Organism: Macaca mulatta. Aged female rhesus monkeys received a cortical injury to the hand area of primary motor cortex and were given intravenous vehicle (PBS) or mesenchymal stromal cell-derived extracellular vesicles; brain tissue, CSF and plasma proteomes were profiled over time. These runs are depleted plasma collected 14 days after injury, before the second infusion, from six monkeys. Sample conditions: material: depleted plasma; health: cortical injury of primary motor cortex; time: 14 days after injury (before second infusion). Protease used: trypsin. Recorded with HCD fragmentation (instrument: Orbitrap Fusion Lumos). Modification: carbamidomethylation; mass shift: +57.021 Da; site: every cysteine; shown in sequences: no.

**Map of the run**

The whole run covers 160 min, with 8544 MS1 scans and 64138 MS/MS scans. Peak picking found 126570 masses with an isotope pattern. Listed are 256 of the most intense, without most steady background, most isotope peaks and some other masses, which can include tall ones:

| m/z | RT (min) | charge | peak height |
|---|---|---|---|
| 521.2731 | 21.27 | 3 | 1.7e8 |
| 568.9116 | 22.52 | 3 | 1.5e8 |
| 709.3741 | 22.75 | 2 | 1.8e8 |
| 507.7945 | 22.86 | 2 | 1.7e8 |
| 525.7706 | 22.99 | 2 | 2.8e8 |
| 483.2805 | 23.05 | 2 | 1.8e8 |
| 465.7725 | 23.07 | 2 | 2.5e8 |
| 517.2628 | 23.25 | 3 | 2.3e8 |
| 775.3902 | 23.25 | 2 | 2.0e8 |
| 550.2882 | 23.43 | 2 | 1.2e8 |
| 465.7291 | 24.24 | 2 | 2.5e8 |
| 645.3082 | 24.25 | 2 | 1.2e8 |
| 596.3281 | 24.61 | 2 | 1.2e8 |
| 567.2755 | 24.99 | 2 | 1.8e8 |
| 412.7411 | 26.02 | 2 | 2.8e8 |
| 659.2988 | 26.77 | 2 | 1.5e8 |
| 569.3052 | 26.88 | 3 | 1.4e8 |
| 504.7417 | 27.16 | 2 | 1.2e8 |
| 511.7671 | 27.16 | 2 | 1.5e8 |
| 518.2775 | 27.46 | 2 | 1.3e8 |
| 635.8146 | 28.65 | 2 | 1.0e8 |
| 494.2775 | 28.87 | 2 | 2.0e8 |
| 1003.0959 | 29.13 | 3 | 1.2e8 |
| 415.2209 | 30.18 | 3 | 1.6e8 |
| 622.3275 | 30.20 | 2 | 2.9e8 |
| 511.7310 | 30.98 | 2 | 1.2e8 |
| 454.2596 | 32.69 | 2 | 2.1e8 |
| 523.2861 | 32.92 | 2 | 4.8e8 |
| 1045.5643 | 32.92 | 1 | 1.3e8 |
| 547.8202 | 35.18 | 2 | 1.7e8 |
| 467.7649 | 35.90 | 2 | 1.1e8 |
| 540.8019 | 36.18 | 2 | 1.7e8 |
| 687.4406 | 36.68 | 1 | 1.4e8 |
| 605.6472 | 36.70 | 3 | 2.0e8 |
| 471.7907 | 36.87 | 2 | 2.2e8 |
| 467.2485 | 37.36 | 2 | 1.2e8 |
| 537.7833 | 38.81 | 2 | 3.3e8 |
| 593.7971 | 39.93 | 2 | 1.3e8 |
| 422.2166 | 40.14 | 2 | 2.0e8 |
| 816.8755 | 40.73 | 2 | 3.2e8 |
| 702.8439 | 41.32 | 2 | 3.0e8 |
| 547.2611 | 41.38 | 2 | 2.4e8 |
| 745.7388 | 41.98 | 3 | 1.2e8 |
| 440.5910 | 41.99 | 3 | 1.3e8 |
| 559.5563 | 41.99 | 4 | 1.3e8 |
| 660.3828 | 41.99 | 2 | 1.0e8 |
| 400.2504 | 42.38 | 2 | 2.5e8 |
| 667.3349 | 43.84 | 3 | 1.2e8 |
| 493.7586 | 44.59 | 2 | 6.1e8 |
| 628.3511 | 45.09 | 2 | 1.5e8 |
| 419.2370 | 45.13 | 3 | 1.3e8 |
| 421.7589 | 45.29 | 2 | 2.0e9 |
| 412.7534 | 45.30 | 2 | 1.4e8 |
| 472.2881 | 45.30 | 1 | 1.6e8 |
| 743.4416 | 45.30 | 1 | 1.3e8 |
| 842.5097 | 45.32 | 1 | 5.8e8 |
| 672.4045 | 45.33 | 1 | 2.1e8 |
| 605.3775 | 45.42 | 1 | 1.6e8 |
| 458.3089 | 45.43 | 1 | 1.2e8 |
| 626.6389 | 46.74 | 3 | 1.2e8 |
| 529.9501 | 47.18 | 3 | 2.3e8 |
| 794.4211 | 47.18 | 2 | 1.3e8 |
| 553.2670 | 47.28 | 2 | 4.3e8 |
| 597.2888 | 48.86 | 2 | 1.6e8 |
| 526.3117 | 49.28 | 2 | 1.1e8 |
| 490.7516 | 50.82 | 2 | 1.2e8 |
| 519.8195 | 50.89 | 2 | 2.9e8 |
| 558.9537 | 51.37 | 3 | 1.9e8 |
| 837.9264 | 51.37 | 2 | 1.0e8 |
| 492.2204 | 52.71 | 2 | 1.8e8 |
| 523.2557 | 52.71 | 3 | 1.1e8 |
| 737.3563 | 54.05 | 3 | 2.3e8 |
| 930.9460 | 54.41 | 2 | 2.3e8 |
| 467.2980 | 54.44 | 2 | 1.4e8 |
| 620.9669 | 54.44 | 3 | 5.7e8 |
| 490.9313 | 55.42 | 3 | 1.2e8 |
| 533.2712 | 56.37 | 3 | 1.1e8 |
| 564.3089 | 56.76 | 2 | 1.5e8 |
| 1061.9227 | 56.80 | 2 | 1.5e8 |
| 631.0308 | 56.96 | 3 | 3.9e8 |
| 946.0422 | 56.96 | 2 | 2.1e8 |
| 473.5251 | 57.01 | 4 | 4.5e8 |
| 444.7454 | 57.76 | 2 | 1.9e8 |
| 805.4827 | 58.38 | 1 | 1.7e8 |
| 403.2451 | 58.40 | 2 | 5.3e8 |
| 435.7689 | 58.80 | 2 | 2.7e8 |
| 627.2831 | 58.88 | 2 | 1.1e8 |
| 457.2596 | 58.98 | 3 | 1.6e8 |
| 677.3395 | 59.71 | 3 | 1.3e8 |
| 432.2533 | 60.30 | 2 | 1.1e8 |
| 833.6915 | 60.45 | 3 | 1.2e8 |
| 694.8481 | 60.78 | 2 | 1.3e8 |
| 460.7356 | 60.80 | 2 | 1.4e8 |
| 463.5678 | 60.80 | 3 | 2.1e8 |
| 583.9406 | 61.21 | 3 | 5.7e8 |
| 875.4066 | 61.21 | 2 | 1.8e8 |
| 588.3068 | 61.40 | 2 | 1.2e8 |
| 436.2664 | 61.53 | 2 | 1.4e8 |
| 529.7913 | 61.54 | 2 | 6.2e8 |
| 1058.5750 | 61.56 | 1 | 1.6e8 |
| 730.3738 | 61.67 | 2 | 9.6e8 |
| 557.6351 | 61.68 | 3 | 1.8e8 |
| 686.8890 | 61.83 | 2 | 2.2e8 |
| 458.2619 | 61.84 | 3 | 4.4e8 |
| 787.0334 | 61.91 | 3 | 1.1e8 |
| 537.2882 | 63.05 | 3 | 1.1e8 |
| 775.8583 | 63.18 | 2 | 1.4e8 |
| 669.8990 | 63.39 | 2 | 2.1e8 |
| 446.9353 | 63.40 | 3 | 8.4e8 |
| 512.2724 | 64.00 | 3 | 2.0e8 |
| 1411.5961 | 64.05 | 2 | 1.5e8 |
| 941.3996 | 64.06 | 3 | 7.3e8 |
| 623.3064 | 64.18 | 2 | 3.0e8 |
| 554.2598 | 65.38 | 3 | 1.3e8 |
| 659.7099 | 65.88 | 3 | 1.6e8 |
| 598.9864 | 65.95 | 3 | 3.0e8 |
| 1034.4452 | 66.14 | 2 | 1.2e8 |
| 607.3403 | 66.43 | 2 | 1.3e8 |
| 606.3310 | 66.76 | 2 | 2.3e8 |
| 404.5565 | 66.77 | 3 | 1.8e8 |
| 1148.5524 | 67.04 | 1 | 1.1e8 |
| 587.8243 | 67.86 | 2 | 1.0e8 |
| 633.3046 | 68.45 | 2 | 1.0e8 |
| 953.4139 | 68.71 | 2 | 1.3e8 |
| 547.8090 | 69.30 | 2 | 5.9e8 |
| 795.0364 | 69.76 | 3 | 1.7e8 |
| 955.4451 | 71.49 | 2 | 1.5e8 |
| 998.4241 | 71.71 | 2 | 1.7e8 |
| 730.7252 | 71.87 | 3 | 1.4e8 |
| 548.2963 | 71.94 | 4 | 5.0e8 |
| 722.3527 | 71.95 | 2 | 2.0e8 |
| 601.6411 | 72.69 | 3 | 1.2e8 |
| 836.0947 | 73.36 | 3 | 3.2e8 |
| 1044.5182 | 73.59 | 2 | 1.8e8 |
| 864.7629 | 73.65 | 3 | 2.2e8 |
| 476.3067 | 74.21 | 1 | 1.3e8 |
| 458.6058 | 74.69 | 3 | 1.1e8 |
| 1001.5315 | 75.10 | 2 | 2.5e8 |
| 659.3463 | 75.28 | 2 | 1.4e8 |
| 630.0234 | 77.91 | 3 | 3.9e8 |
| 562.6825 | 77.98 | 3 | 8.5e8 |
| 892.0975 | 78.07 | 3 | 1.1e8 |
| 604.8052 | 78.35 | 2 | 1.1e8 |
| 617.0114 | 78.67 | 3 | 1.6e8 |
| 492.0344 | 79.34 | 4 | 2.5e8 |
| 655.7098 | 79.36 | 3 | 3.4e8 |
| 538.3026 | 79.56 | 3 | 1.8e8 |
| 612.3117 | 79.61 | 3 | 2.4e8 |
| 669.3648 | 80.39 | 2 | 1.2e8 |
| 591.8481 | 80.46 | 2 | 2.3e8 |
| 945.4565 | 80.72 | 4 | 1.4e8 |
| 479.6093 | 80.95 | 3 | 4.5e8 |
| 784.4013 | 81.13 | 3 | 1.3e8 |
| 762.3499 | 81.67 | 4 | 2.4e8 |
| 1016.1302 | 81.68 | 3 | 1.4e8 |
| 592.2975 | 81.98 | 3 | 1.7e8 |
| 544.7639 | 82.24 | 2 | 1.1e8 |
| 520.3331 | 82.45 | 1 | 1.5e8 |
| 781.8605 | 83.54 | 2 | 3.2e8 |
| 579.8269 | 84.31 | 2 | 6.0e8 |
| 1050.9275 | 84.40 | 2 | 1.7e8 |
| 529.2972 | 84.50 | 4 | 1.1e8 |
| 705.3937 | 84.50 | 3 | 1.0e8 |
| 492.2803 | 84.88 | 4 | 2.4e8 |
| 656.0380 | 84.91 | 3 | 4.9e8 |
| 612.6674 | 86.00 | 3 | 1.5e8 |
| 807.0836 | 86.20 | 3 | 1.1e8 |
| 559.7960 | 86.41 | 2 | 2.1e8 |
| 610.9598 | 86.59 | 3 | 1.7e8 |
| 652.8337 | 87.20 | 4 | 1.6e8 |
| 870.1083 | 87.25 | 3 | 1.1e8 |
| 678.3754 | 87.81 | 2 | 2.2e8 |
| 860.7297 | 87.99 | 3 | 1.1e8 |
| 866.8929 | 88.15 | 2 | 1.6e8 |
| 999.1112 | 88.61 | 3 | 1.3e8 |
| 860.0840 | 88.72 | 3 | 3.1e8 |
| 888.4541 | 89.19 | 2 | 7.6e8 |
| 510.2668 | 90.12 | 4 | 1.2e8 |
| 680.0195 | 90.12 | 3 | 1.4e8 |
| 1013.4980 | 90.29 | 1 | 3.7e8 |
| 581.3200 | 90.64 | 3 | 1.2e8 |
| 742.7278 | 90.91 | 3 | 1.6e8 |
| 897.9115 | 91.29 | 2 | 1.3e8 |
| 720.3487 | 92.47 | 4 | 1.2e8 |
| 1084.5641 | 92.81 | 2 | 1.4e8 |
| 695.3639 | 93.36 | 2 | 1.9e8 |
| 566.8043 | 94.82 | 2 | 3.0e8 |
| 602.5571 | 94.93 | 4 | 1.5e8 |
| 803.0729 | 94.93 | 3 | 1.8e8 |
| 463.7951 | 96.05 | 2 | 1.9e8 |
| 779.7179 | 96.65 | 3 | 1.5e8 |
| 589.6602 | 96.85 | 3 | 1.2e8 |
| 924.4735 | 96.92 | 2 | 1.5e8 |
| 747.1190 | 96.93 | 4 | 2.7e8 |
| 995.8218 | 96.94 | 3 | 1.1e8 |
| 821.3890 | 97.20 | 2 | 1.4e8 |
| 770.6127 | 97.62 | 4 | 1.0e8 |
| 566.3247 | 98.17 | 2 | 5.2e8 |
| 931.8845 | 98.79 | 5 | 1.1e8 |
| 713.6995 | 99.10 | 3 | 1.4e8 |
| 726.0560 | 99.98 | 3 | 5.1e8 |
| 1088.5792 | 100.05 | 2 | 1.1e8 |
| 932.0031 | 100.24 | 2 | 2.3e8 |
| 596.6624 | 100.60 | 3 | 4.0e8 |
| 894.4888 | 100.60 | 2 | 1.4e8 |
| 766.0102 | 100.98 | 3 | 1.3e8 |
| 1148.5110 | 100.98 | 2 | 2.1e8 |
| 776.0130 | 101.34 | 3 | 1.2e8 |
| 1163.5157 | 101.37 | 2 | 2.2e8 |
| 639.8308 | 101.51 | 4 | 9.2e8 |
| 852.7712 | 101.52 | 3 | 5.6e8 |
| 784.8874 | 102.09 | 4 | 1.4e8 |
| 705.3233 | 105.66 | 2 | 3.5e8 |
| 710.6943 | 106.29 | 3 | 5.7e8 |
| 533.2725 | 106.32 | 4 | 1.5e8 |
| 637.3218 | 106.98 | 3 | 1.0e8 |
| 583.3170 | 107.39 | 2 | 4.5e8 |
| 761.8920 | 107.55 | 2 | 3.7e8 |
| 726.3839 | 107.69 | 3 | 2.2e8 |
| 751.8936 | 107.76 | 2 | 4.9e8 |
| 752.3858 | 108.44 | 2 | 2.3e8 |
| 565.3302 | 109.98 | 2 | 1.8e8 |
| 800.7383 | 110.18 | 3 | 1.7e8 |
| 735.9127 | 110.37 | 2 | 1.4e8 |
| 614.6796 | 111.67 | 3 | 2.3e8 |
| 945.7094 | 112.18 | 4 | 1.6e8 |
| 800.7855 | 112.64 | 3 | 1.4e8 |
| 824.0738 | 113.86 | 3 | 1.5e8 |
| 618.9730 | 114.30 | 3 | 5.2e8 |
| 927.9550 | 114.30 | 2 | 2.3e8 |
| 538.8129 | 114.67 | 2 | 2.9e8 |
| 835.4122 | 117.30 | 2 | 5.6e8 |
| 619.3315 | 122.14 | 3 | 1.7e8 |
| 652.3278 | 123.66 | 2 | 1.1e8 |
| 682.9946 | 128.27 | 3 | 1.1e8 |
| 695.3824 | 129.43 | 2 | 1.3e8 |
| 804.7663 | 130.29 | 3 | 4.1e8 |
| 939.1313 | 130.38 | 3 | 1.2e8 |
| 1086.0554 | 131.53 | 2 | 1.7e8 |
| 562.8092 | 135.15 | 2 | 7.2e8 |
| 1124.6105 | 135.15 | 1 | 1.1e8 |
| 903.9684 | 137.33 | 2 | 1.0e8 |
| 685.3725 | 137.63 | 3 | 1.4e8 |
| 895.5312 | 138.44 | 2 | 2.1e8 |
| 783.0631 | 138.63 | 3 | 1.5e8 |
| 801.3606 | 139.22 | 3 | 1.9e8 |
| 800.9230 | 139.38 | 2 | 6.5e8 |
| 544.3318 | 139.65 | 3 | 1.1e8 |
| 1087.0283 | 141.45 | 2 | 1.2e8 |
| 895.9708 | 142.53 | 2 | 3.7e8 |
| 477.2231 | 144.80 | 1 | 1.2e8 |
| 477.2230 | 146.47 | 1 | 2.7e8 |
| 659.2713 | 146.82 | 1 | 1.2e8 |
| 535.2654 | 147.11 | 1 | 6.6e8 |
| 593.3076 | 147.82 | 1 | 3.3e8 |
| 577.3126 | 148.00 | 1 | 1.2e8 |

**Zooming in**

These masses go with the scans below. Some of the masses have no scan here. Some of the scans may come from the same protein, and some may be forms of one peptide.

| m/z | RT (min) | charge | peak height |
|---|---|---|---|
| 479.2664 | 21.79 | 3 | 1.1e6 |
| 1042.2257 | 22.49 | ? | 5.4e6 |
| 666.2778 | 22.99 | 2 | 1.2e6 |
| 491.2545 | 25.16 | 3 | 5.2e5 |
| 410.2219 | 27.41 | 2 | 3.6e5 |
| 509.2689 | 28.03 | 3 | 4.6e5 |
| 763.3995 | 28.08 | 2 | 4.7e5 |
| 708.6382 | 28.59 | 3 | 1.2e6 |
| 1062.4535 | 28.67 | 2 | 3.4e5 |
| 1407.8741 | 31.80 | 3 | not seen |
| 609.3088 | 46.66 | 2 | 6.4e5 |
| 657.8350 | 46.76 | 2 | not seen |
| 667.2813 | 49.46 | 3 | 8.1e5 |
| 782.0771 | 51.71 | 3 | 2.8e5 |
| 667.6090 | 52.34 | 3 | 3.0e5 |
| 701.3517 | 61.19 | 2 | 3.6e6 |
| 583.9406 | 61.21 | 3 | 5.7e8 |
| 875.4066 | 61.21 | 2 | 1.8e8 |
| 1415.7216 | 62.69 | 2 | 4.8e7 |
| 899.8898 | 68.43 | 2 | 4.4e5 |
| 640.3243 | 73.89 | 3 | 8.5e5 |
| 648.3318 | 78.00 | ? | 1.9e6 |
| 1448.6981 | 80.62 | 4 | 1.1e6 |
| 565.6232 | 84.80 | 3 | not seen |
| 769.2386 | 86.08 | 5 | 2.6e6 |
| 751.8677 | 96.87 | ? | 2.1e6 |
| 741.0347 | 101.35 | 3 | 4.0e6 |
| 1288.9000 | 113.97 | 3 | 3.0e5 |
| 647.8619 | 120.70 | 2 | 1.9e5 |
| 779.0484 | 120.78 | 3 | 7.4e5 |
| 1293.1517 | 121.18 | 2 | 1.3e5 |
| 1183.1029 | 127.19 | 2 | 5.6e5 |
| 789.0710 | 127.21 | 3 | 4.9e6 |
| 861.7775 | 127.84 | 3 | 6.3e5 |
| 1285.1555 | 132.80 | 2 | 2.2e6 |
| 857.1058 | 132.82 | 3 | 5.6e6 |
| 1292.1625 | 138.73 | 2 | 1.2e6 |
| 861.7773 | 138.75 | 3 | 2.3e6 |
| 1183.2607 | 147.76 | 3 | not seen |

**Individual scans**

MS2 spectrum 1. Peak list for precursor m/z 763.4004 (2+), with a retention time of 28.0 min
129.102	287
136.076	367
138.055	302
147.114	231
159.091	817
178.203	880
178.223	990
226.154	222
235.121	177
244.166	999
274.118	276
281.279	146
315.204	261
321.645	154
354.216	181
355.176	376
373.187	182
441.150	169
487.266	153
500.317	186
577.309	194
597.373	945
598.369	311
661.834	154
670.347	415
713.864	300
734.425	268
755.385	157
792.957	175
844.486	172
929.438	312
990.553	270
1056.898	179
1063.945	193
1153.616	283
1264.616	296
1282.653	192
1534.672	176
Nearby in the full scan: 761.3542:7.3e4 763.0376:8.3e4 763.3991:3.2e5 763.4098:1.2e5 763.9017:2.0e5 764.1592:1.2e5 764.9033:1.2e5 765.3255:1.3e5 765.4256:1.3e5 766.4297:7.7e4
Suggested sequence: VSWYQQHPGKAPK [0.99]
Peak assignments: y1-H2O at 129.102; imm Y at 136.076; y1 at 147.114; imm W at 159.091; y2-H2O at 226.154; internal-HP at 235.121; y2 at 244.166; internal-SW at 274.118; y3 at 315.204; internal-PGKA at 354.216; b3-H2O at 355.176; b3 at 373.187; y9-NH3^2+ at 487.266; y5 at 500.317; y10^2+ at 577.309; y6 at 597.373; y11-NH3^2+ at 661.834; y11^2+ at 670.347; y12^2+ at 713.864; y7 at 734.425; b7 at 929.438; y9 at 990.553; y10 at 1153.616; b11-H2O at 1264.616; b11 at 1282.653

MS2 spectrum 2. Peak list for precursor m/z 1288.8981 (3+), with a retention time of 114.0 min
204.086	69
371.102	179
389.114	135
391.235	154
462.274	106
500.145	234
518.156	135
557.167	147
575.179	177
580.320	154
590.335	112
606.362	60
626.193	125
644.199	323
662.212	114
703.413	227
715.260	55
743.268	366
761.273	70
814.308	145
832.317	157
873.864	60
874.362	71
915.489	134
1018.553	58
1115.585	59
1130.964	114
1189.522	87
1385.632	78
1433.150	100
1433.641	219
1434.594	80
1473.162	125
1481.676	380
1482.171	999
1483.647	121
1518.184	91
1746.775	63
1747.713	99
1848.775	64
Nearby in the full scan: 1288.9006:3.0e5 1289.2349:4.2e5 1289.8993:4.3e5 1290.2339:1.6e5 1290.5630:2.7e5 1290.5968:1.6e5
Suggested sequence: no confident match

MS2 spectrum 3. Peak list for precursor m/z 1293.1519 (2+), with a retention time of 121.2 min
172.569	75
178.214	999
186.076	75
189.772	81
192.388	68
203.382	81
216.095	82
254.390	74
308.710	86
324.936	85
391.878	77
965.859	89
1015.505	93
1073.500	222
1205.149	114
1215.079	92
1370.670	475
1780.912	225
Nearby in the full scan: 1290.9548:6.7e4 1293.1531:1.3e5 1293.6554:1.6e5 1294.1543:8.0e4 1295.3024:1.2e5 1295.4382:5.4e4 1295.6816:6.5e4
Suggested sequence: DIVM[Oxidation]TQTPLSLPVTPGEPASISCR [0.60]
Peak assignments: b9 at 1015.505; y10 at 1073.500; y13 at 1370.670; y17 at 1780.912

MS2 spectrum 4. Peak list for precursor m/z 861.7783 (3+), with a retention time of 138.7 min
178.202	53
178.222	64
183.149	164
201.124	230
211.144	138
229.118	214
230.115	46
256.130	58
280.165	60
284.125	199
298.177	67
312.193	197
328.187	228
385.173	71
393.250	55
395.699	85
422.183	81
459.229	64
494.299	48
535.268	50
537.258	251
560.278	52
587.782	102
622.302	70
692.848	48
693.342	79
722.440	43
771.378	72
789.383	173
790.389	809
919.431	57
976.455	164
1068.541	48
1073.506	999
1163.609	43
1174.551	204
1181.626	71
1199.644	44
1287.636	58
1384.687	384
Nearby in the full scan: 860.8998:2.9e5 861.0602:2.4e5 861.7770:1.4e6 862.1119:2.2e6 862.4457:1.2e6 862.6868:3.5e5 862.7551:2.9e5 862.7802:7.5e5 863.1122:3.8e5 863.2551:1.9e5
Suggested sequence: unassigned

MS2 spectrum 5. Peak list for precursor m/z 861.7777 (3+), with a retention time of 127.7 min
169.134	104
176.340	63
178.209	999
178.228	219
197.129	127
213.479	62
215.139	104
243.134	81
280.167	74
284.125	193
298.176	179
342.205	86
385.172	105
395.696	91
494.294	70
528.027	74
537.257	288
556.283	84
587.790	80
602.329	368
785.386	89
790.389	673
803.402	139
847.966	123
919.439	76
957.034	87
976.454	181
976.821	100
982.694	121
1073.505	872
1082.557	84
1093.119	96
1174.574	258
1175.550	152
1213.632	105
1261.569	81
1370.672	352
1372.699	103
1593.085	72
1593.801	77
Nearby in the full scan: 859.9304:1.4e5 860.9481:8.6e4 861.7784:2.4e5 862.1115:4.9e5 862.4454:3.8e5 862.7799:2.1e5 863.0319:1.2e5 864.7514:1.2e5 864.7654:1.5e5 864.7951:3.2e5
Suggested sequence: no reliable match

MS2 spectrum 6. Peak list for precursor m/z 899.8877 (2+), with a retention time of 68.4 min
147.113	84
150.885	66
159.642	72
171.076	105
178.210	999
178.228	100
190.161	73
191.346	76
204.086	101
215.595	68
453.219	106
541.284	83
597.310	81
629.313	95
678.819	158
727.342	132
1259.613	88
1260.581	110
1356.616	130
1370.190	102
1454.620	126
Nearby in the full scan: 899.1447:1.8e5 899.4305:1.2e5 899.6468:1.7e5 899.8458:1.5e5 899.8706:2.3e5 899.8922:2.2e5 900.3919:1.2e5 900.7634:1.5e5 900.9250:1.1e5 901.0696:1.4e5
Suggested sequence: none found

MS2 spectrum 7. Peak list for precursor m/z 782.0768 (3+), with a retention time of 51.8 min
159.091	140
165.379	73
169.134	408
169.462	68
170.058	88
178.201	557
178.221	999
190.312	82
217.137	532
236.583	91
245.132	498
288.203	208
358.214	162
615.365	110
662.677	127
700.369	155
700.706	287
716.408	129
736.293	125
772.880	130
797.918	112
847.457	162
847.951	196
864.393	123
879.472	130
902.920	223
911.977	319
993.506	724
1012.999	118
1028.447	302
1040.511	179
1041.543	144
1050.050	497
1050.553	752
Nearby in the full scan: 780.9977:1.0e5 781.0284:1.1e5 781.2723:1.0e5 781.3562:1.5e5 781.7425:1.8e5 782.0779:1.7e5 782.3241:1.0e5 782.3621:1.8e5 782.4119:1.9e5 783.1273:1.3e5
Suggested sequence: LMIYEVSKRPSGVSDRFSGSK as its M+1 isotope [0.90]
Peak assignments: a2 at 217.137; b2 at 245.132; b3 at 358.214; y18^3+ at 662.677; y19^3+ at 700.369; y19^3+ isotope at 700.706; y15^2+ at 797.918; y16^2+ at 847.457; y16^2+ isotope at 847.951; y17^2+ at 911.977; y18^2+ at 993.506; y19-NH3^2+ at 1041.543; y19^2+ at 1050.050; y19^2+ isotope at 1050.553

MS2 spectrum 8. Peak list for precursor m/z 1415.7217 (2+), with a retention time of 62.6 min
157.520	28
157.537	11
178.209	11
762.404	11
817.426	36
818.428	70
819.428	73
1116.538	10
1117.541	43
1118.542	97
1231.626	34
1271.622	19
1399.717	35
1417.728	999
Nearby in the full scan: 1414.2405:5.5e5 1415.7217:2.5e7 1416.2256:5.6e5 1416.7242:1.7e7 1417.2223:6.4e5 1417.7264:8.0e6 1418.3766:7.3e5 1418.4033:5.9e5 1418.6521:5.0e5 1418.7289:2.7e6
Suggested sequence: LWISYVN[Deamidated]GSLFSETAEKSGQIERSK [0.45]; or LWISYVNGSLFSETAEKSGQIERSK as its M+1 isotope [0.10]
Peak assignments (first sequence): b6 at 762.404; b10-NH3 at 1117.541

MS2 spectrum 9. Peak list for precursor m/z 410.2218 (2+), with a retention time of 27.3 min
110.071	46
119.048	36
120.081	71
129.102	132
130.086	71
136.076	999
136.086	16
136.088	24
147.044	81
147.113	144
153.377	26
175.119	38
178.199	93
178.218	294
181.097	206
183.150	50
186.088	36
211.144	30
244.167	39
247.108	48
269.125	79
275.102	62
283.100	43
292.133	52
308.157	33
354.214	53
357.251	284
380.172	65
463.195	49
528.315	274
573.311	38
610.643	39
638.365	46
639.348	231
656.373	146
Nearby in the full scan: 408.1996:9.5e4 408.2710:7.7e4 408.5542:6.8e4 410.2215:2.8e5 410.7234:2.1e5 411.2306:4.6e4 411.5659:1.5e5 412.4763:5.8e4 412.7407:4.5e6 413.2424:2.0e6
Suggested sequence: YQGNPLK [0.95]
Peak assignments: y1-H2O at 129.102; y1-NH3 at 130.086; imm Y at 136.076; y1 at 147.113; internal-PL-CO at 183.150; internal-QG at 186.088; internal-PL at 211.144; internal-GNP at 269.125; b2-NH3 at 275.102; b2 at 292.133; y3 at 357.251; b4 at 463.195; y5 at 528.315; y6-NH3 at 639.348; y6 at 656.373

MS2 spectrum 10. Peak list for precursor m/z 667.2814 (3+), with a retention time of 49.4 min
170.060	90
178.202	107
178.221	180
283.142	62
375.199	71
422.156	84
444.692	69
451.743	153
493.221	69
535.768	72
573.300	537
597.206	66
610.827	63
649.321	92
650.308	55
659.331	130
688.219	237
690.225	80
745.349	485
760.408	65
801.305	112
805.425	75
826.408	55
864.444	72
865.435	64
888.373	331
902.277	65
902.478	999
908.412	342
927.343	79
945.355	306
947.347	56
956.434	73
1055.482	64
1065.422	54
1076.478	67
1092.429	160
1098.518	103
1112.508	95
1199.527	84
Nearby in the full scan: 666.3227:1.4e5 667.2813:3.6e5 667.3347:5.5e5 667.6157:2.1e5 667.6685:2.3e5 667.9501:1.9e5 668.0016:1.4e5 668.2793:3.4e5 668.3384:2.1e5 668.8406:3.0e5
Suggested sequence: HCETCISGFYGDPTNGGK [0.90]
Peak assignments: y4 at 375.199; y6 at 573.300; b5 at 688.219; y8 at 745.349; b6 at 801.305; y9 at 908.412; b8-H2O at 927.343; b8 at 945.355; y10 at 1055.482; b9 at 1092.429; y11 at 1112.508; y12 at 1199.527

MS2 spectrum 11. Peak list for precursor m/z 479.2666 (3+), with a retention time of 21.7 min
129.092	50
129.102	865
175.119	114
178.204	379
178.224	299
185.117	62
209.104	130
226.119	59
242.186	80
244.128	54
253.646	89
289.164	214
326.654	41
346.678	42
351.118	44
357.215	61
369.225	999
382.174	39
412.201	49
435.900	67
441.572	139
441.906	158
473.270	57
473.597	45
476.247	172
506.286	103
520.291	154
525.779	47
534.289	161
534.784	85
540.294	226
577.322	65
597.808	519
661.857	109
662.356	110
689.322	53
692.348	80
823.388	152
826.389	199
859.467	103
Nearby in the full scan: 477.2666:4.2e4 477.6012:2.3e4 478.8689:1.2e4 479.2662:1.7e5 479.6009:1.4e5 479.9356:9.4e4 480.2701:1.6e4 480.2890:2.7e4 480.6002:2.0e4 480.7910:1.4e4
Suggested sequence: KIQNFLNQKM[Oxidation]R [0.35]
Peak assignments: y1 at 175.119; b2 at 242.186; y5^2+ at 346.678; y9^2+ at 597.808; y5 at 692.348

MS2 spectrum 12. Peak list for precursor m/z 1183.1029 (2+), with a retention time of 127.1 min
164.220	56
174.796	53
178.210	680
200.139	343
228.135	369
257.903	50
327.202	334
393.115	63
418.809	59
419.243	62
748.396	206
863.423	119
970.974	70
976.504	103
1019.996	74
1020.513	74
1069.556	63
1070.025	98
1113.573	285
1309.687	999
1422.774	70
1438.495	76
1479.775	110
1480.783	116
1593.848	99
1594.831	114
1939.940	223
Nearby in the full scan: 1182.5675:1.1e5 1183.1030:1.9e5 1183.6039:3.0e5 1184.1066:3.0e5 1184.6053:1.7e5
Suggested sequence: NIVVGCENGLPVHLDESIFRP [0.99]
Peak assignments: a2 at 200.139; b2 at 228.135; b3 at 327.202; y3 at 419.243; y6 at 748.396; y7 at 863.423; y8 at 976.504; y18^2+ at 1019.996; y19^2+ at 1069.556; y9 at 1113.573; y11 at 1309.687; y12 at 1422.774; y13 at 1479.775; y13 isotope at 1480.783; y14 at 1593.848; y17 at 1939.940

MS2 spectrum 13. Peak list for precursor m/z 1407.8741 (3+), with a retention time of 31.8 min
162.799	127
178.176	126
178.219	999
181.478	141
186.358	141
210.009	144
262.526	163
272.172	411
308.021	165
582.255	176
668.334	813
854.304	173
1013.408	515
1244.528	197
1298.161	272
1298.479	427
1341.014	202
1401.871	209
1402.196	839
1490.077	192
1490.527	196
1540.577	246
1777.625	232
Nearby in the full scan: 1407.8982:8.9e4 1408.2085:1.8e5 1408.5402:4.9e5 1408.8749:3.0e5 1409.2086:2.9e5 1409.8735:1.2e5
Suggested sequence: TLDHDRCDQHTDCYSCTANTNDCHWCNDHCVPR as its M+1 isotope [0.60]
Peak assignments: y2 at 272.172; b5 at 582.255; y5 at 668.334; b8 at 1013.408; b22^2+ at 1341.014; parent-NH3^3+ at 1401.871; parent-NH3^3+ isotope at 1402.196

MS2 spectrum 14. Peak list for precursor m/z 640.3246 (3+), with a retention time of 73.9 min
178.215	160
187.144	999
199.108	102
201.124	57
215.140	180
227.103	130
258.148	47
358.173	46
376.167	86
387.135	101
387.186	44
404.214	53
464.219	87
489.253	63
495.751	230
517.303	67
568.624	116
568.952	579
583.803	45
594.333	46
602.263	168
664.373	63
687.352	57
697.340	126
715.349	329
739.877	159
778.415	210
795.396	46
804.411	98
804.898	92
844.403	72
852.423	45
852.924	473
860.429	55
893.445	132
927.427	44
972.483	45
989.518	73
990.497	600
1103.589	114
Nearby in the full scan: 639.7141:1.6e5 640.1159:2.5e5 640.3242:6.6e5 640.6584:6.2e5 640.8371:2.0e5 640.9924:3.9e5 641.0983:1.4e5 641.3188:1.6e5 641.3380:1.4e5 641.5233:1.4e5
Suggested sequence: [Gln->pyro-Glu]-QTSLTSSQLAEEKKEEK [0.40]
Peak assignments: y2-H2O at 258.148; y3-H2O at 387.186; y8^2+ at 495.751; y8-H2O at 972.483; y8 at 990.497; y9 at 1103.589

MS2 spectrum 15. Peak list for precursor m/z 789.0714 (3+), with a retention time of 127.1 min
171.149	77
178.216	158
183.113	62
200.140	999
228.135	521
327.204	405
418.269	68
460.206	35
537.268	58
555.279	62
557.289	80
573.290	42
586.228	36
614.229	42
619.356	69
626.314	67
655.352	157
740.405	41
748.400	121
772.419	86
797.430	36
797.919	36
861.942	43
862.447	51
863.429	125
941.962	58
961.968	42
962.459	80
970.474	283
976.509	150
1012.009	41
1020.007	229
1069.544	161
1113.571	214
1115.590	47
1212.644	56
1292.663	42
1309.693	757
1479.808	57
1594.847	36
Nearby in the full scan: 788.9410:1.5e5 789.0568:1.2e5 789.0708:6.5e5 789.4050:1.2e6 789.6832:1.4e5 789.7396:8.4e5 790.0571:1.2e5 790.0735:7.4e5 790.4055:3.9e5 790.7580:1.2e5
Same neutral mass as scan 12, in a different charge state and at about the same time. Shared peaks include that scan's b3, y6, y7, y8, y9, y11, y18^2+ and y19^2+.
Suggested sequence: NIVVGCENGLPVHLDESIFRP [0.99]
Peak assignments: a2 at 200.140; b2 at 228.135; b3 at 327.204; y9^2+ at 557.289; y5 at 619.356; y11^2+ at 655.352; y13^2+ at 740.405; y6 at 748.400; y14^2+ at 797.430; y15^2+ at 861.942; y15^2+ isotope at 862.447; y7 at 863.429; y16^2+ at 941.962; y17-NH3^2+ at 961.968; y17^2+ at 970.474; y8 at 976.509; y18^2+ at 1020.007; y19^2+ at 1069.544; y9 at 1113.571; y10 at 1212.644; y11-NH3 at 1292.663; y11 at 1309.693; y13 at 1479.808

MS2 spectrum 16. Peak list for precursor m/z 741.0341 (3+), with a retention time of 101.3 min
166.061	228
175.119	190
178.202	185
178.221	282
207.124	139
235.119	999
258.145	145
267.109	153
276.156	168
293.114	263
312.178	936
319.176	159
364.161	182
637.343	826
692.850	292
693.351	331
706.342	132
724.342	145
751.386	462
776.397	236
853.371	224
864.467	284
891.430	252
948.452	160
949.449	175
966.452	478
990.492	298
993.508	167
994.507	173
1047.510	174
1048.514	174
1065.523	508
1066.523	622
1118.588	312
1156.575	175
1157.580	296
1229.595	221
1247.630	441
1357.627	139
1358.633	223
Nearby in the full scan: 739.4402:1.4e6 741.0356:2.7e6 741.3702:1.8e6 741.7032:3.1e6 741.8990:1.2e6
Suggested sequence: EGAVHTEELVYELNPLDHR [0.75]
Peak assignments: y1 at 175.119; internal-YE at 293.114; y2 at 312.178; y5^2+ at 319.176; y5 at 637.343; y6 at 751.386; b8 at 853.371; y7 at 864.467; b9-H2O at 948.452; b9-H2O isotope at 949.449; b9 at 966.452; y8 at 993.508; y8 isotope at 994.507; b10-H2O at 1047.510; b10-H2O isotope at 1048.514; b10 at 1065.523; b10 isotope at 1066.523; y9 at 1156.575; b12 at 1357.627; b12 isotope at 1358.633

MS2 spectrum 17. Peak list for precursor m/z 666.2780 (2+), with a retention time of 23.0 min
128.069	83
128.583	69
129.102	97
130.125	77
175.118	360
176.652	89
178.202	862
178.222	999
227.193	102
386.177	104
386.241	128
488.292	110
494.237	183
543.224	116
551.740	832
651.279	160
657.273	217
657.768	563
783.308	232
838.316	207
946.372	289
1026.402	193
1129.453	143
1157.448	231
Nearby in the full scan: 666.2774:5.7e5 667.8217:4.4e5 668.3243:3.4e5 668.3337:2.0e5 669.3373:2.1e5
Suggested sequence: NDRYCESTMR [0.99]
Peak assignments: y1 at 175.118; b3 at 386.177; y4 at 494.237; y8-NH3^2+ at 543.224; y8^2+ at 551.740; parent-H2O^2+ at 657.273; parent-NH3^2+ at 657.768; y6 at 783.308; b6 at 838.316; y7 at 946.372; b8 at 1026.402

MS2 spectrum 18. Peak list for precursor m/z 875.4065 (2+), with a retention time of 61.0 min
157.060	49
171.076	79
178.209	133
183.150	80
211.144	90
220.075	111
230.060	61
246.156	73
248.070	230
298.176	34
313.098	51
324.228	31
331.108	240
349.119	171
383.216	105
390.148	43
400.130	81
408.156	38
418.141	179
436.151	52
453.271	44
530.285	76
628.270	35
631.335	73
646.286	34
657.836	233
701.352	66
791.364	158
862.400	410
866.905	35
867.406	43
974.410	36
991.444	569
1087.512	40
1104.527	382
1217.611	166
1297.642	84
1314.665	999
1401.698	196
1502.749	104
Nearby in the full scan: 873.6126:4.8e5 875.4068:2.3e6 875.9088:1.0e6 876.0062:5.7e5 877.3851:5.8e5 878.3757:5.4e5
Suggested sequence: CSTSPLLEACTFHRA [0.99]
Peak assignments: internal-PL-CO at 183.150; internal-PL at 211.144; a2 at 220.075; b2-H2O at 230.060; y2 at 246.156; b2 at 248.070; internal-SPL at 298.176; internal-PLL at 324.228; b3-H2O at 331.108; b3 at 349.119; y3 at 383.216; a4 at 408.156; b4-H2O at 418.141; b4 at 436.151; internal-PLLE at 453.271; y4 at 530.285; y5 at 631.335; b6 at 646.286; y11^2+ at 657.836; y12^2+ at 701.352; y6 at 791.364; y7 at 862.400; y8-NH3 at 974.410; y8 at 991.444; y9 at 1104.527; y10 at 1217.611; y11-NH3 at 1297.642; y11 at 1314.665; y12 at 1401.698; y13 at 1502.749

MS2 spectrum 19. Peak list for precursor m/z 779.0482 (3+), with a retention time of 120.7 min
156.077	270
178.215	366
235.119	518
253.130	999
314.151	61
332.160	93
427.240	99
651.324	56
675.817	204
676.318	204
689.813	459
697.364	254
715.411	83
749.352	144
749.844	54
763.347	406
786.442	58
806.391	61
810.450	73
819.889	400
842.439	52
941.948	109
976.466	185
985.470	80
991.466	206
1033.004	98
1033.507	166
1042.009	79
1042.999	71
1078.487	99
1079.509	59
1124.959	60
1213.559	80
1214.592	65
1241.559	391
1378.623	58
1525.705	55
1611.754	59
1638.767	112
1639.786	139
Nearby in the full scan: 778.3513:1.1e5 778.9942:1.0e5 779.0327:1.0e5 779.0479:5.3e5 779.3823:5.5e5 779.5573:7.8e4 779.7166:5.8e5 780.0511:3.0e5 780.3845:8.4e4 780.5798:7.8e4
Suggested sequence: LGSQQDQEEPEVQGLPDPGRR [0.60]
Peak assignments: y6 at 697.364; y7 at 810.450; b14 at 1525.705; b15 at 1638.767

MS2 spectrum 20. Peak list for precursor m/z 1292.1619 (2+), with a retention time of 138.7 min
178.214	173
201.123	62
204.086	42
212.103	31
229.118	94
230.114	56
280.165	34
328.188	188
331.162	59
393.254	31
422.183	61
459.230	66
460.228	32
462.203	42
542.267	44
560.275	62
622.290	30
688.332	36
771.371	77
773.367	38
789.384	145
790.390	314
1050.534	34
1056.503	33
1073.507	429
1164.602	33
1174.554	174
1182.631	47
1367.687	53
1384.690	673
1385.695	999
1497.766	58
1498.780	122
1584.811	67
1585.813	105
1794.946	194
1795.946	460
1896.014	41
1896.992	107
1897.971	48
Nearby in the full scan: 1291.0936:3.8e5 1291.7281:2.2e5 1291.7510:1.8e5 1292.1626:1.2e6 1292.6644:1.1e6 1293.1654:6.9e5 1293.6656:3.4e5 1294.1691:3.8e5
Suggested sequence: unassigned

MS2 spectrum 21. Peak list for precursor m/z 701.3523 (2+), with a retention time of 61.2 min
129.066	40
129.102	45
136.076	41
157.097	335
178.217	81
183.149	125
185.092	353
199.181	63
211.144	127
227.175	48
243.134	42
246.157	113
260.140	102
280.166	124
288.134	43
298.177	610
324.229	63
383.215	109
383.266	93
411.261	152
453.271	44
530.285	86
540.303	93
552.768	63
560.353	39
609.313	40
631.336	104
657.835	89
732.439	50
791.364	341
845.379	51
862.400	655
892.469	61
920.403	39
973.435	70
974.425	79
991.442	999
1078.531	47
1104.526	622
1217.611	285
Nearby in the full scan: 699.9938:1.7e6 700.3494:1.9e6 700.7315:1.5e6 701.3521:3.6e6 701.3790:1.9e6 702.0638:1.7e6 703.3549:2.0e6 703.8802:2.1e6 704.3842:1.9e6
Against scan 18, this peptide measures about 348.11 Da lighter. The two peak together, so the shorter may have broken off the longer in the ion source. The peaks in common include that scan's y4, y5, y6, y7, y8, y9, y10 and y11^2+. Moved by the same mass: that scan's b6 to 298.177 (b3 here).
Suggested sequence: SPLLEACTFHRA [0.99]
Peak assignments: a2 at 157.097; internal-PL-CO at 183.149; b2 at 185.092; internal-LL-CO at 199.181; internal-PL at 211.144; internal-LL at 227.175; internal-LE at 243.134; y2 at 246.157; b3-H2O at 280.166; b3 at 298.177; internal-PLL at 324.229; y3 at 383.215; a4 at 383.266; b4 at 411.261; internal-PLLE at 453.271; y4 at 530.285; b5 at 540.303; y9^2+ at 552.768; y10^2+ at 609.313; y5 at 631.336; y11^2+ at 657.835; y6 at 791.364; y7-NH3 at 845.379; y7 at 862.400; y8-H2O at 973.435; y8-NH3 at 974.425; y8 at 991.442; y9 at 1104.526; y10 at 1217.611

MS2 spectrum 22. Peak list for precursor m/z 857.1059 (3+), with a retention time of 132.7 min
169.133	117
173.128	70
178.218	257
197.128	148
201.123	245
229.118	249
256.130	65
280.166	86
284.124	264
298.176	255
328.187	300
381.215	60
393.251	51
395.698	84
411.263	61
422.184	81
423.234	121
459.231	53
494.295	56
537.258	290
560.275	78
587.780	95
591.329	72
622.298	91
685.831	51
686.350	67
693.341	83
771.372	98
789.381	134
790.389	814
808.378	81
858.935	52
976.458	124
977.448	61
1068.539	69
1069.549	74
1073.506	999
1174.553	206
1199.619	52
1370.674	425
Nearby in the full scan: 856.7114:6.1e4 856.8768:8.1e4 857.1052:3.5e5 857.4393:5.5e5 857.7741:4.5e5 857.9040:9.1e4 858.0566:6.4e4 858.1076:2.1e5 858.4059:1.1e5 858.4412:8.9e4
Suggested sequence: DIVMTQTPLSLPVTPGEPASISCR [0.99]
Peak assignments: internal-PV-CO at 169.133; internal-PV at 197.128; a2 at 201.123; b2 at 229.118; internal-TPG at 256.130; internal-PLS-H2O at 280.166; internal-PGE at 284.124; internal-PLS at 298.176; b3 at 328.187; y7^2+ at 395.698; internal-PLSL at 411.263; y3 at 422.184; b4 at 459.231; y10^2+ at 537.258; b5 at 560.275; y11^2+ at 587.780; y5 at 622.298; y6 at 693.341; b7-H2O at 771.372; b7 at 789.381; y7 at 790.389; y9 at 976.458; b10-H2O at 1068.539; b10-H2O isotope at 1069.549; y10 at 1073.506; y11 at 1174.553; y13 at 1370.674

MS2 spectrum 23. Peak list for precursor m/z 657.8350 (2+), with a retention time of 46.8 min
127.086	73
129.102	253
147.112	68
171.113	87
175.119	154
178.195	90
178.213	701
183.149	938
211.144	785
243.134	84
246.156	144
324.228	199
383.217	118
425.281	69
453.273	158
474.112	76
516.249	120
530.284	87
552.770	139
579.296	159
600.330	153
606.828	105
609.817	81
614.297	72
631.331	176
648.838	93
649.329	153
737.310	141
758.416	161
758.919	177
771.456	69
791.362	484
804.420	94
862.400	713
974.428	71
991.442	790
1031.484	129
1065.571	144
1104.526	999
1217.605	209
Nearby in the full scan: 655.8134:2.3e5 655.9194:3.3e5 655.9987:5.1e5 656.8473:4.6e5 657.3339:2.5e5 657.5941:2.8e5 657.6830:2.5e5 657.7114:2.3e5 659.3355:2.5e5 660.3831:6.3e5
Relative to scan 21, the neutral mass is about 87.03 Da lighter. The peaks in common include that scan's y4, y5, y6, y7, y8, y9, y9^2+ and y10. Shifted by that mass: scan 21's b3 to 211.144 (b2 here), b4 to 324.228 (b3 here), b5 to 453.273 (b4 here).
Suggested sequence: PLLEACTFHRA [0.99]
Peak assignments: a2 at 183.149; b2 at 211.144; internal-LE at 243.134; y2 at 246.156; b3 at 324.228; y3 at 383.217; b4 at 453.273; y4 at 530.284; y9^2+ at 552.770; y5 at 631.331; y6 at 791.362; y7 at 862.400; y8 at 991.442; y9 at 1104.526; y10 at 1217.605

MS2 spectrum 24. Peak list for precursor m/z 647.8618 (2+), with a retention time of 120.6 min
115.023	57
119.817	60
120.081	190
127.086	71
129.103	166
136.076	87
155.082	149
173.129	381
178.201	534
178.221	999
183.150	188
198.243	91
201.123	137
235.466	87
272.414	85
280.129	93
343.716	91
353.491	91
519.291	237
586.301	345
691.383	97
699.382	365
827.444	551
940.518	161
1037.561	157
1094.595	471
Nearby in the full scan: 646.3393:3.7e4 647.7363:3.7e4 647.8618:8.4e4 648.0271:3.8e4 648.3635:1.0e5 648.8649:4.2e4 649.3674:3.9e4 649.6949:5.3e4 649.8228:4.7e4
Suggested sequence: SLGPIQLFYTR [0.99]
Peak assignments: imm F at 120.081; internal-GP-CO at 127.086; imm Y at 136.076; internal-GP at 155.082; a2 at 173.129; b2 at 201.123; y8^2+ at 519.291; y4 at 586.301; y5 at 699.382; y6 at 827.444; y7 at 940.518; y8 at 1037.561; y9 at 1094.595

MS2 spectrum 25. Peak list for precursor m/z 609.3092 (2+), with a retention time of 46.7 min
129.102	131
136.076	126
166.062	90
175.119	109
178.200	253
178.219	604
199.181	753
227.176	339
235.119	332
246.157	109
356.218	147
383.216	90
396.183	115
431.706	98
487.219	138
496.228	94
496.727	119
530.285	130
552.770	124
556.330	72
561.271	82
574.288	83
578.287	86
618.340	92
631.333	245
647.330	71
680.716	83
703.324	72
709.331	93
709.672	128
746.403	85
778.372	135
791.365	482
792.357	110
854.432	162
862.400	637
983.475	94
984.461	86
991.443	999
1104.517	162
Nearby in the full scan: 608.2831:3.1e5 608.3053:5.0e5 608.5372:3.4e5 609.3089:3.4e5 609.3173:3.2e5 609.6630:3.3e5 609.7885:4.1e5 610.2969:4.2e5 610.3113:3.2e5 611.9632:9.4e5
Relative to scan 23, this peptide measures about 97.05 Da lighter. The peaks in common include that scan's y2, y3, y4, y5, y6, y7, y8 and y9^2+. Shifted by that mass: that scan's b3 to 227.176 (b2 here), b4 to 356.218 (b3 here).
Suggested sequence: LLEACTFHRA [0.99]
Peak assignments: a2 at 199.181; b2 at 227.176; y2 at 246.157; b3 at 356.218; y3 at 383.216; y6^2+ at 396.183; y7^2+ at 431.706; y8-H2O^2+ at 487.219; y8^2+ at 496.228; y4 at 530.285; y9^2+ at 552.770; y5 at 631.333; y6 at 791.365; y7 at 862.400; y8 at 991.443

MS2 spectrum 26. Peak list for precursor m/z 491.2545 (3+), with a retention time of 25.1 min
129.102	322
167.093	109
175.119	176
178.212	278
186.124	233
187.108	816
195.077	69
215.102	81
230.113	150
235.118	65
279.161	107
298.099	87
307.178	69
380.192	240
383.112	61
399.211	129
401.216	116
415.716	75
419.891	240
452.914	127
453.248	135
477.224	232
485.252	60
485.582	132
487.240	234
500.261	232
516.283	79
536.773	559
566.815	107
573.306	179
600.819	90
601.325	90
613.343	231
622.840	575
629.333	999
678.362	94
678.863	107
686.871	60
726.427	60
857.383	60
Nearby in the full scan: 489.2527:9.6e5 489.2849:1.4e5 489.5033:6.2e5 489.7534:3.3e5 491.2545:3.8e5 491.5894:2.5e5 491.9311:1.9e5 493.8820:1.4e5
Suggested sequence: DVGKVVDSDRPER [0.99]
Peak assignments: y1 at 175.119; internal-GK at 186.124; a2 at 187.108; b2 at 215.102; y4^2+ at 279.161; y6^2+ at 380.192; y3 at 401.216; y11^3+ at 419.891; y12^3+ at 452.914; y12^3+ isotope at 453.248; parent-H2O^3+ at 485.252; parent-NH3^3+ at 485.582; y8^2+ at 487.240; y9^2+ at 536.773; y10^2+ at 600.819; y10^2+ isotope at 601.325; y11^2+ at 629.333; y12^2+ at 678.863; y7-NH3 at 857.383

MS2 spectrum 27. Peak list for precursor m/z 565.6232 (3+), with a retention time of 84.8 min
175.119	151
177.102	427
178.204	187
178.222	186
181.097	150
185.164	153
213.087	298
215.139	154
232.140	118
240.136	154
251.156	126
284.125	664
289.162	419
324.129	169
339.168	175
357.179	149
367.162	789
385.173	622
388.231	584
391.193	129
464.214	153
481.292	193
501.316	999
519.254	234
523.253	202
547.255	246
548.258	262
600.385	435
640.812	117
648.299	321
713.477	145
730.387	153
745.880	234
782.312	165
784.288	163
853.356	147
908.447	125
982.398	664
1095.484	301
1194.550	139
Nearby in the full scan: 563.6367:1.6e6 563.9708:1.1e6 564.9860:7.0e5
Suggested sequence: TPHAEDMAELVIVGGR [0.99]
Peak assignments: y1 at 175.119; b2-H2O at 181.097; y2 at 232.140; y3 at 289.162; y4 at 388.231; y5 at 501.316; y6 at 600.385; y7 at 713.477; b7 at 782.312; b8 at 853.356; b9 at 982.398; b10 at 1095.484; b11 at 1194.550

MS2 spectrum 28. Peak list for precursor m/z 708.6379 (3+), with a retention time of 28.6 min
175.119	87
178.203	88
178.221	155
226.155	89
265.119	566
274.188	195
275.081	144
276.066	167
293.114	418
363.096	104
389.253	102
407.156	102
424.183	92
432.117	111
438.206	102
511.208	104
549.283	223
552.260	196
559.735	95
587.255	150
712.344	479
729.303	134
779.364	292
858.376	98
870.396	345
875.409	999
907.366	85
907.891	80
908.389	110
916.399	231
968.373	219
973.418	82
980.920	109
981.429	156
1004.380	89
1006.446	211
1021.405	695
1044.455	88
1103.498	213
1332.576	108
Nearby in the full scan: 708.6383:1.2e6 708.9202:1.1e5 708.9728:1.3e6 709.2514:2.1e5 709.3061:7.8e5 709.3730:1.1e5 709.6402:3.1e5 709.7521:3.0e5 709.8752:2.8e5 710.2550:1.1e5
Suggested sequence: YENCPKDNPMYYCNKK [0.99]
Peak assignments: internal-PK at 226.155; a2 at 265.119; internal-NC at 275.081; b2 at 293.114; y3 at 389.253; b3 at 407.156; y6^2+ at 438.206; b8^2+ at 511.208; y4 at 549.283; y8^2+ at 552.260; b9^2+ at 559.735; y5 at 712.344; y12^2+ at 779.364; y6-NH3 at 858.376; y6 at 875.409; b7 at 907.366; y14-NH3^2+ at 907.891; y14-NH3^2+ isotope at 908.389; y14^2+ at 916.399; y15^2+ at 980.920; y15^2+ isotope at 981.429; b8-NH3 at 1004.380; y7 at 1006.446; b8 at 1021.405; y8 at 1103.498; y10 at 1332.576

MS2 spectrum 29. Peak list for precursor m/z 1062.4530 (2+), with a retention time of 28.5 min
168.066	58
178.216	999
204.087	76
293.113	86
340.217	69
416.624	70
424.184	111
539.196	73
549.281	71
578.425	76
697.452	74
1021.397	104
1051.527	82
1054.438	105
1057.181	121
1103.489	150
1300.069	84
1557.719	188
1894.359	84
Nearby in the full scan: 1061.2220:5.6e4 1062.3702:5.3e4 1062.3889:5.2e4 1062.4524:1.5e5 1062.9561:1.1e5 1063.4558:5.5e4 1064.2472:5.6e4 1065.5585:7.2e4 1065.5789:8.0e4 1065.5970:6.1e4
The same neutral mass as scan 28, in a different charge state and at about the same time. The peaks in common include scan 28's b2, b8 and y4.
Suggested sequence: YENCPKDNPMYYCNKK [0.90]
Peak assignments: b2 at 293.113; y4 at 549.281; b8 at 1021.397; y12 at 1557.719

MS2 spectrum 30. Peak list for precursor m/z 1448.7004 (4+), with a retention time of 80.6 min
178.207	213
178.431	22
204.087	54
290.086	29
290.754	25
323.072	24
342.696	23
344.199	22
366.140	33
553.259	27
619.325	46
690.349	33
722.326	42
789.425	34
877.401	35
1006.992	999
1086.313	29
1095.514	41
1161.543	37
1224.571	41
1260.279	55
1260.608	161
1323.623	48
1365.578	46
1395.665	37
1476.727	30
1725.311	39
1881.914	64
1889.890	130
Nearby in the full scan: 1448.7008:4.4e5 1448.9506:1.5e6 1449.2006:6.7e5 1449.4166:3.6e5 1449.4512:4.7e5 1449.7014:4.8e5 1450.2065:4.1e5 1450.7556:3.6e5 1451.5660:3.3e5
Suggested sequence: unknown

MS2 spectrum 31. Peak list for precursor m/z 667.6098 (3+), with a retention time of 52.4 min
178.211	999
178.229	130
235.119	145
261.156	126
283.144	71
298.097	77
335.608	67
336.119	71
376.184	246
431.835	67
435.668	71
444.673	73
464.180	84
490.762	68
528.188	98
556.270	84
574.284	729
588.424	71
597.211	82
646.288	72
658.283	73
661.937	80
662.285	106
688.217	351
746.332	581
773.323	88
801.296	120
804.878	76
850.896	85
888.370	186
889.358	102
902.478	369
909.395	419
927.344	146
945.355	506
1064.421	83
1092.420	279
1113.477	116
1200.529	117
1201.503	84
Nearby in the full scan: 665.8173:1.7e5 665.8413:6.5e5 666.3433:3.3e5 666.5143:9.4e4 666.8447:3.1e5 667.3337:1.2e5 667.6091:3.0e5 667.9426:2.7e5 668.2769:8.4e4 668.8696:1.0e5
Compared with scan 10, this peptide measures about 0.99 Da heavier. Shared peaks include that scan's b5, b6, b8 and b9. Shifted by that mass: that scan's y4 to 376.184, y6 to 574.284, y8 to 746.332, y9 to 909.395, y11 to 1113.477.
Suggested sequence: HCETCISGFYGDPTN[Deamidated]GGK [0.99]
Peak assignments: y3 at 261.156; b2 at 298.097; b5-H2O^2+ at 335.608; internal-YGD at 336.119; y4 at 376.184; b7-H2O^2+ at 435.668; b7^2+ at 444.673; b8-H2O^2+ at 464.180; b4 at 528.188; y6-H2O at 556.270; y6 at 574.284; parent-NH3^3+ at 661.937; b5 at 688.217; y8 at 746.332; b6 at 801.296; y9 at 909.395; b8-H2O at 927.344; b8 at 945.355; b9 at 1092.420; y11 at 1113.477

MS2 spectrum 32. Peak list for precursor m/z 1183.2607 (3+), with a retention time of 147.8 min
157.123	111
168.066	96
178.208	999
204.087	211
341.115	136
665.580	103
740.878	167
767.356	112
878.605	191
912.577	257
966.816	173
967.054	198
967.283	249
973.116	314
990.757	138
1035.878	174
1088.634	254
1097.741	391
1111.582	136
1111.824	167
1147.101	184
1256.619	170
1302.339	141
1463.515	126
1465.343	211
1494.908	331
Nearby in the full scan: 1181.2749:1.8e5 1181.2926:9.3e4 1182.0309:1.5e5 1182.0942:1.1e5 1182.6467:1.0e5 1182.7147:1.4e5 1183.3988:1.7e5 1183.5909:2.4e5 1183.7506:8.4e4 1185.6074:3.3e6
Suggested sequence: unidentified

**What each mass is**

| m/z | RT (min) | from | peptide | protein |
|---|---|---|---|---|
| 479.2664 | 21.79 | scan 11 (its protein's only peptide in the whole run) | KIQNFLNQKM[Oxidation]R (only a guess) | TMPRSS11A, if the peptide is right (rests on one peptide) |
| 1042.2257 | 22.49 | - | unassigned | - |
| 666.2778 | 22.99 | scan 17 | NDRYCESTMR | ANG |
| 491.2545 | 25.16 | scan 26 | DVGKVVDSDRPER | CDH13 |
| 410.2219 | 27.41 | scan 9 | YQGNPLK | ATRN |
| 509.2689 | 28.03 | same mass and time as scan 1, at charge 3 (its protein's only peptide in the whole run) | VSWYQQHPGKAPK | Ig-like domain-containing protein (F6SC27) (rests on one peptide) |
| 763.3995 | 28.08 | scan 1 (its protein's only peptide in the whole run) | VSWYQQHPGKAPK | Ig-like domain-containing protein (F6SC27) (rests on one peptide) |
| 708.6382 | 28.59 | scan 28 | YENCPKDNPMYYCNKK | ATRN |
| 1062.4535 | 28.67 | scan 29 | YENCPKDNPMYYCNKK | ATRN |
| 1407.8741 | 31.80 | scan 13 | TLDHDRCDQHTDCYSCTANTNDCHWCNDHCVPR as its M+1 isotope (uncertain) | ATRN, if the peptide is right |
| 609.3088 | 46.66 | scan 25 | LLEACTFHRA | Serotransferrin (A0A5K1UJL3) |
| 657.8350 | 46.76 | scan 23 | PLLEACTFHRA | Serotransferrin (A0A5K1UJL3) |
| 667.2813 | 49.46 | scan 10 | HCETCISGFYGDPTNGGK | ATRN |
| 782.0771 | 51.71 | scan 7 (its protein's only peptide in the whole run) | LMIYEVSKRPSGVSDRFSGSK as its M+1 isotope | Ig-like domain-containing protein (F6SC27) (rests on one peptide) |
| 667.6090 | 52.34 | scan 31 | HCETCISGFYGDPTN[Deamidated]GGK | ATRN |
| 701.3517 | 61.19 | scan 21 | SPLLEACTFHRA | Serotransferrin (A0A5K1UJL3) |
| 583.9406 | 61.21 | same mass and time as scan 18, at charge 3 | CSTSPLLEACTFHRA | Serotransferrin (A0A5K1UJL3) |
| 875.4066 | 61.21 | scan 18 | CSTSPLLEACTFHRA | Serotransferrin (A0A5K1UJL3) |
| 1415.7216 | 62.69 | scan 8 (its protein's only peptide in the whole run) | LWISYVN[Deamidated]GSLFSETAEKSGQIERSK (only a guess) | Exocyst complex component 2 (G7MQA6), if the peptide is right (rests on one peptide) |
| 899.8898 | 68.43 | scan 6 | unassigned | - |
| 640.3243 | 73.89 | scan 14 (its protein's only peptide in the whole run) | [Gln->pyro-Glu]-QTSLTSSQLAEEKKEEK (only a guess) | AMOTL1, if the peptide is right (rests on one peptide) |
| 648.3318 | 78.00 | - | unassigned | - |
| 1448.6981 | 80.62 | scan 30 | unassigned | - |
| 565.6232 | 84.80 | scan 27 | TPHAEDMAELVIVGGR | CDH13 |
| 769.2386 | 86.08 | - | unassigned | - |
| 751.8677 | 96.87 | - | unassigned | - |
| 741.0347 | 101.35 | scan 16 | EGAVHTEELVYELNPLDHR (uncertain) | - |
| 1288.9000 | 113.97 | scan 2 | unassigned | - |
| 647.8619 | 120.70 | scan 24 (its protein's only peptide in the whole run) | SLGPIQLFYTR | GHR (rests on one peptide) |
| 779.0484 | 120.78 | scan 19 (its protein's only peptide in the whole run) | LGSQQDQEEPEVQGLPDPGRR (uncertain) | CARMIL3, if the peptide is right (rests on one peptide) |
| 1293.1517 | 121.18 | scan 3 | DIVM[Oxidation]TQTPLSLPVTPGEPASISCR (uncertain) | Ig-like domain-containing protein (A0A5F8ABM3), if the peptide is right |
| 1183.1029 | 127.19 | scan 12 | NIVVGCENGLPVHLDESIFRP | ANG |
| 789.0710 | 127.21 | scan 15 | NIVVGCENGLPVHLDESIFRP | ANG |
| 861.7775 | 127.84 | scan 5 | unassigned | - |
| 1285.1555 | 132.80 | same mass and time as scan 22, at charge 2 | DIVMTQTPLSLPVTPGEPASISCR | Ig-like domain-containing protein (A0A5F8ABM3) |
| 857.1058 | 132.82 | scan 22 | DIVMTQTPLSLPVTPGEPASISCR | Ig-like domain-containing protein (A0A5F8ABM3) |
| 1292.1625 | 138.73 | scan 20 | unassigned | - |
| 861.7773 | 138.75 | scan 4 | unassigned | - |
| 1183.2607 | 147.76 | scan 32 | unassigned | - |

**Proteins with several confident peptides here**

- Scans 1 and 7: 2 peptides of Ig-like domain-containing protein (F6SC27). These scans cover residues 88-121 of its 231 residues.
- Scans 9, 10, 28, 29 and 31: 3 peptides of Attractin (ATRN, F6X837). These scans cover residues 745-760, 1089-1106 and 1147-1153 of its 1430 residues. Scan 13 may belong here too.
- Scans 12, 15 and 17: 2 peptides of Angiogenin (ANG, Q8WN63). These scans cover residues 46-55 and 126-146 of its 146 residues.
- Scans 18, 21, 23 and 25: 4 peptides of Serotransferrin (TF, A0A5K1UJL3). These scans cover residues 684-698 of its 698 residues.
- Scans 26 and 27: 2 peptides of Cadherin-13 (CDH13, A0A1D5QWS5). These scans cover residues 147-162 and 205-217 of its 760 residues.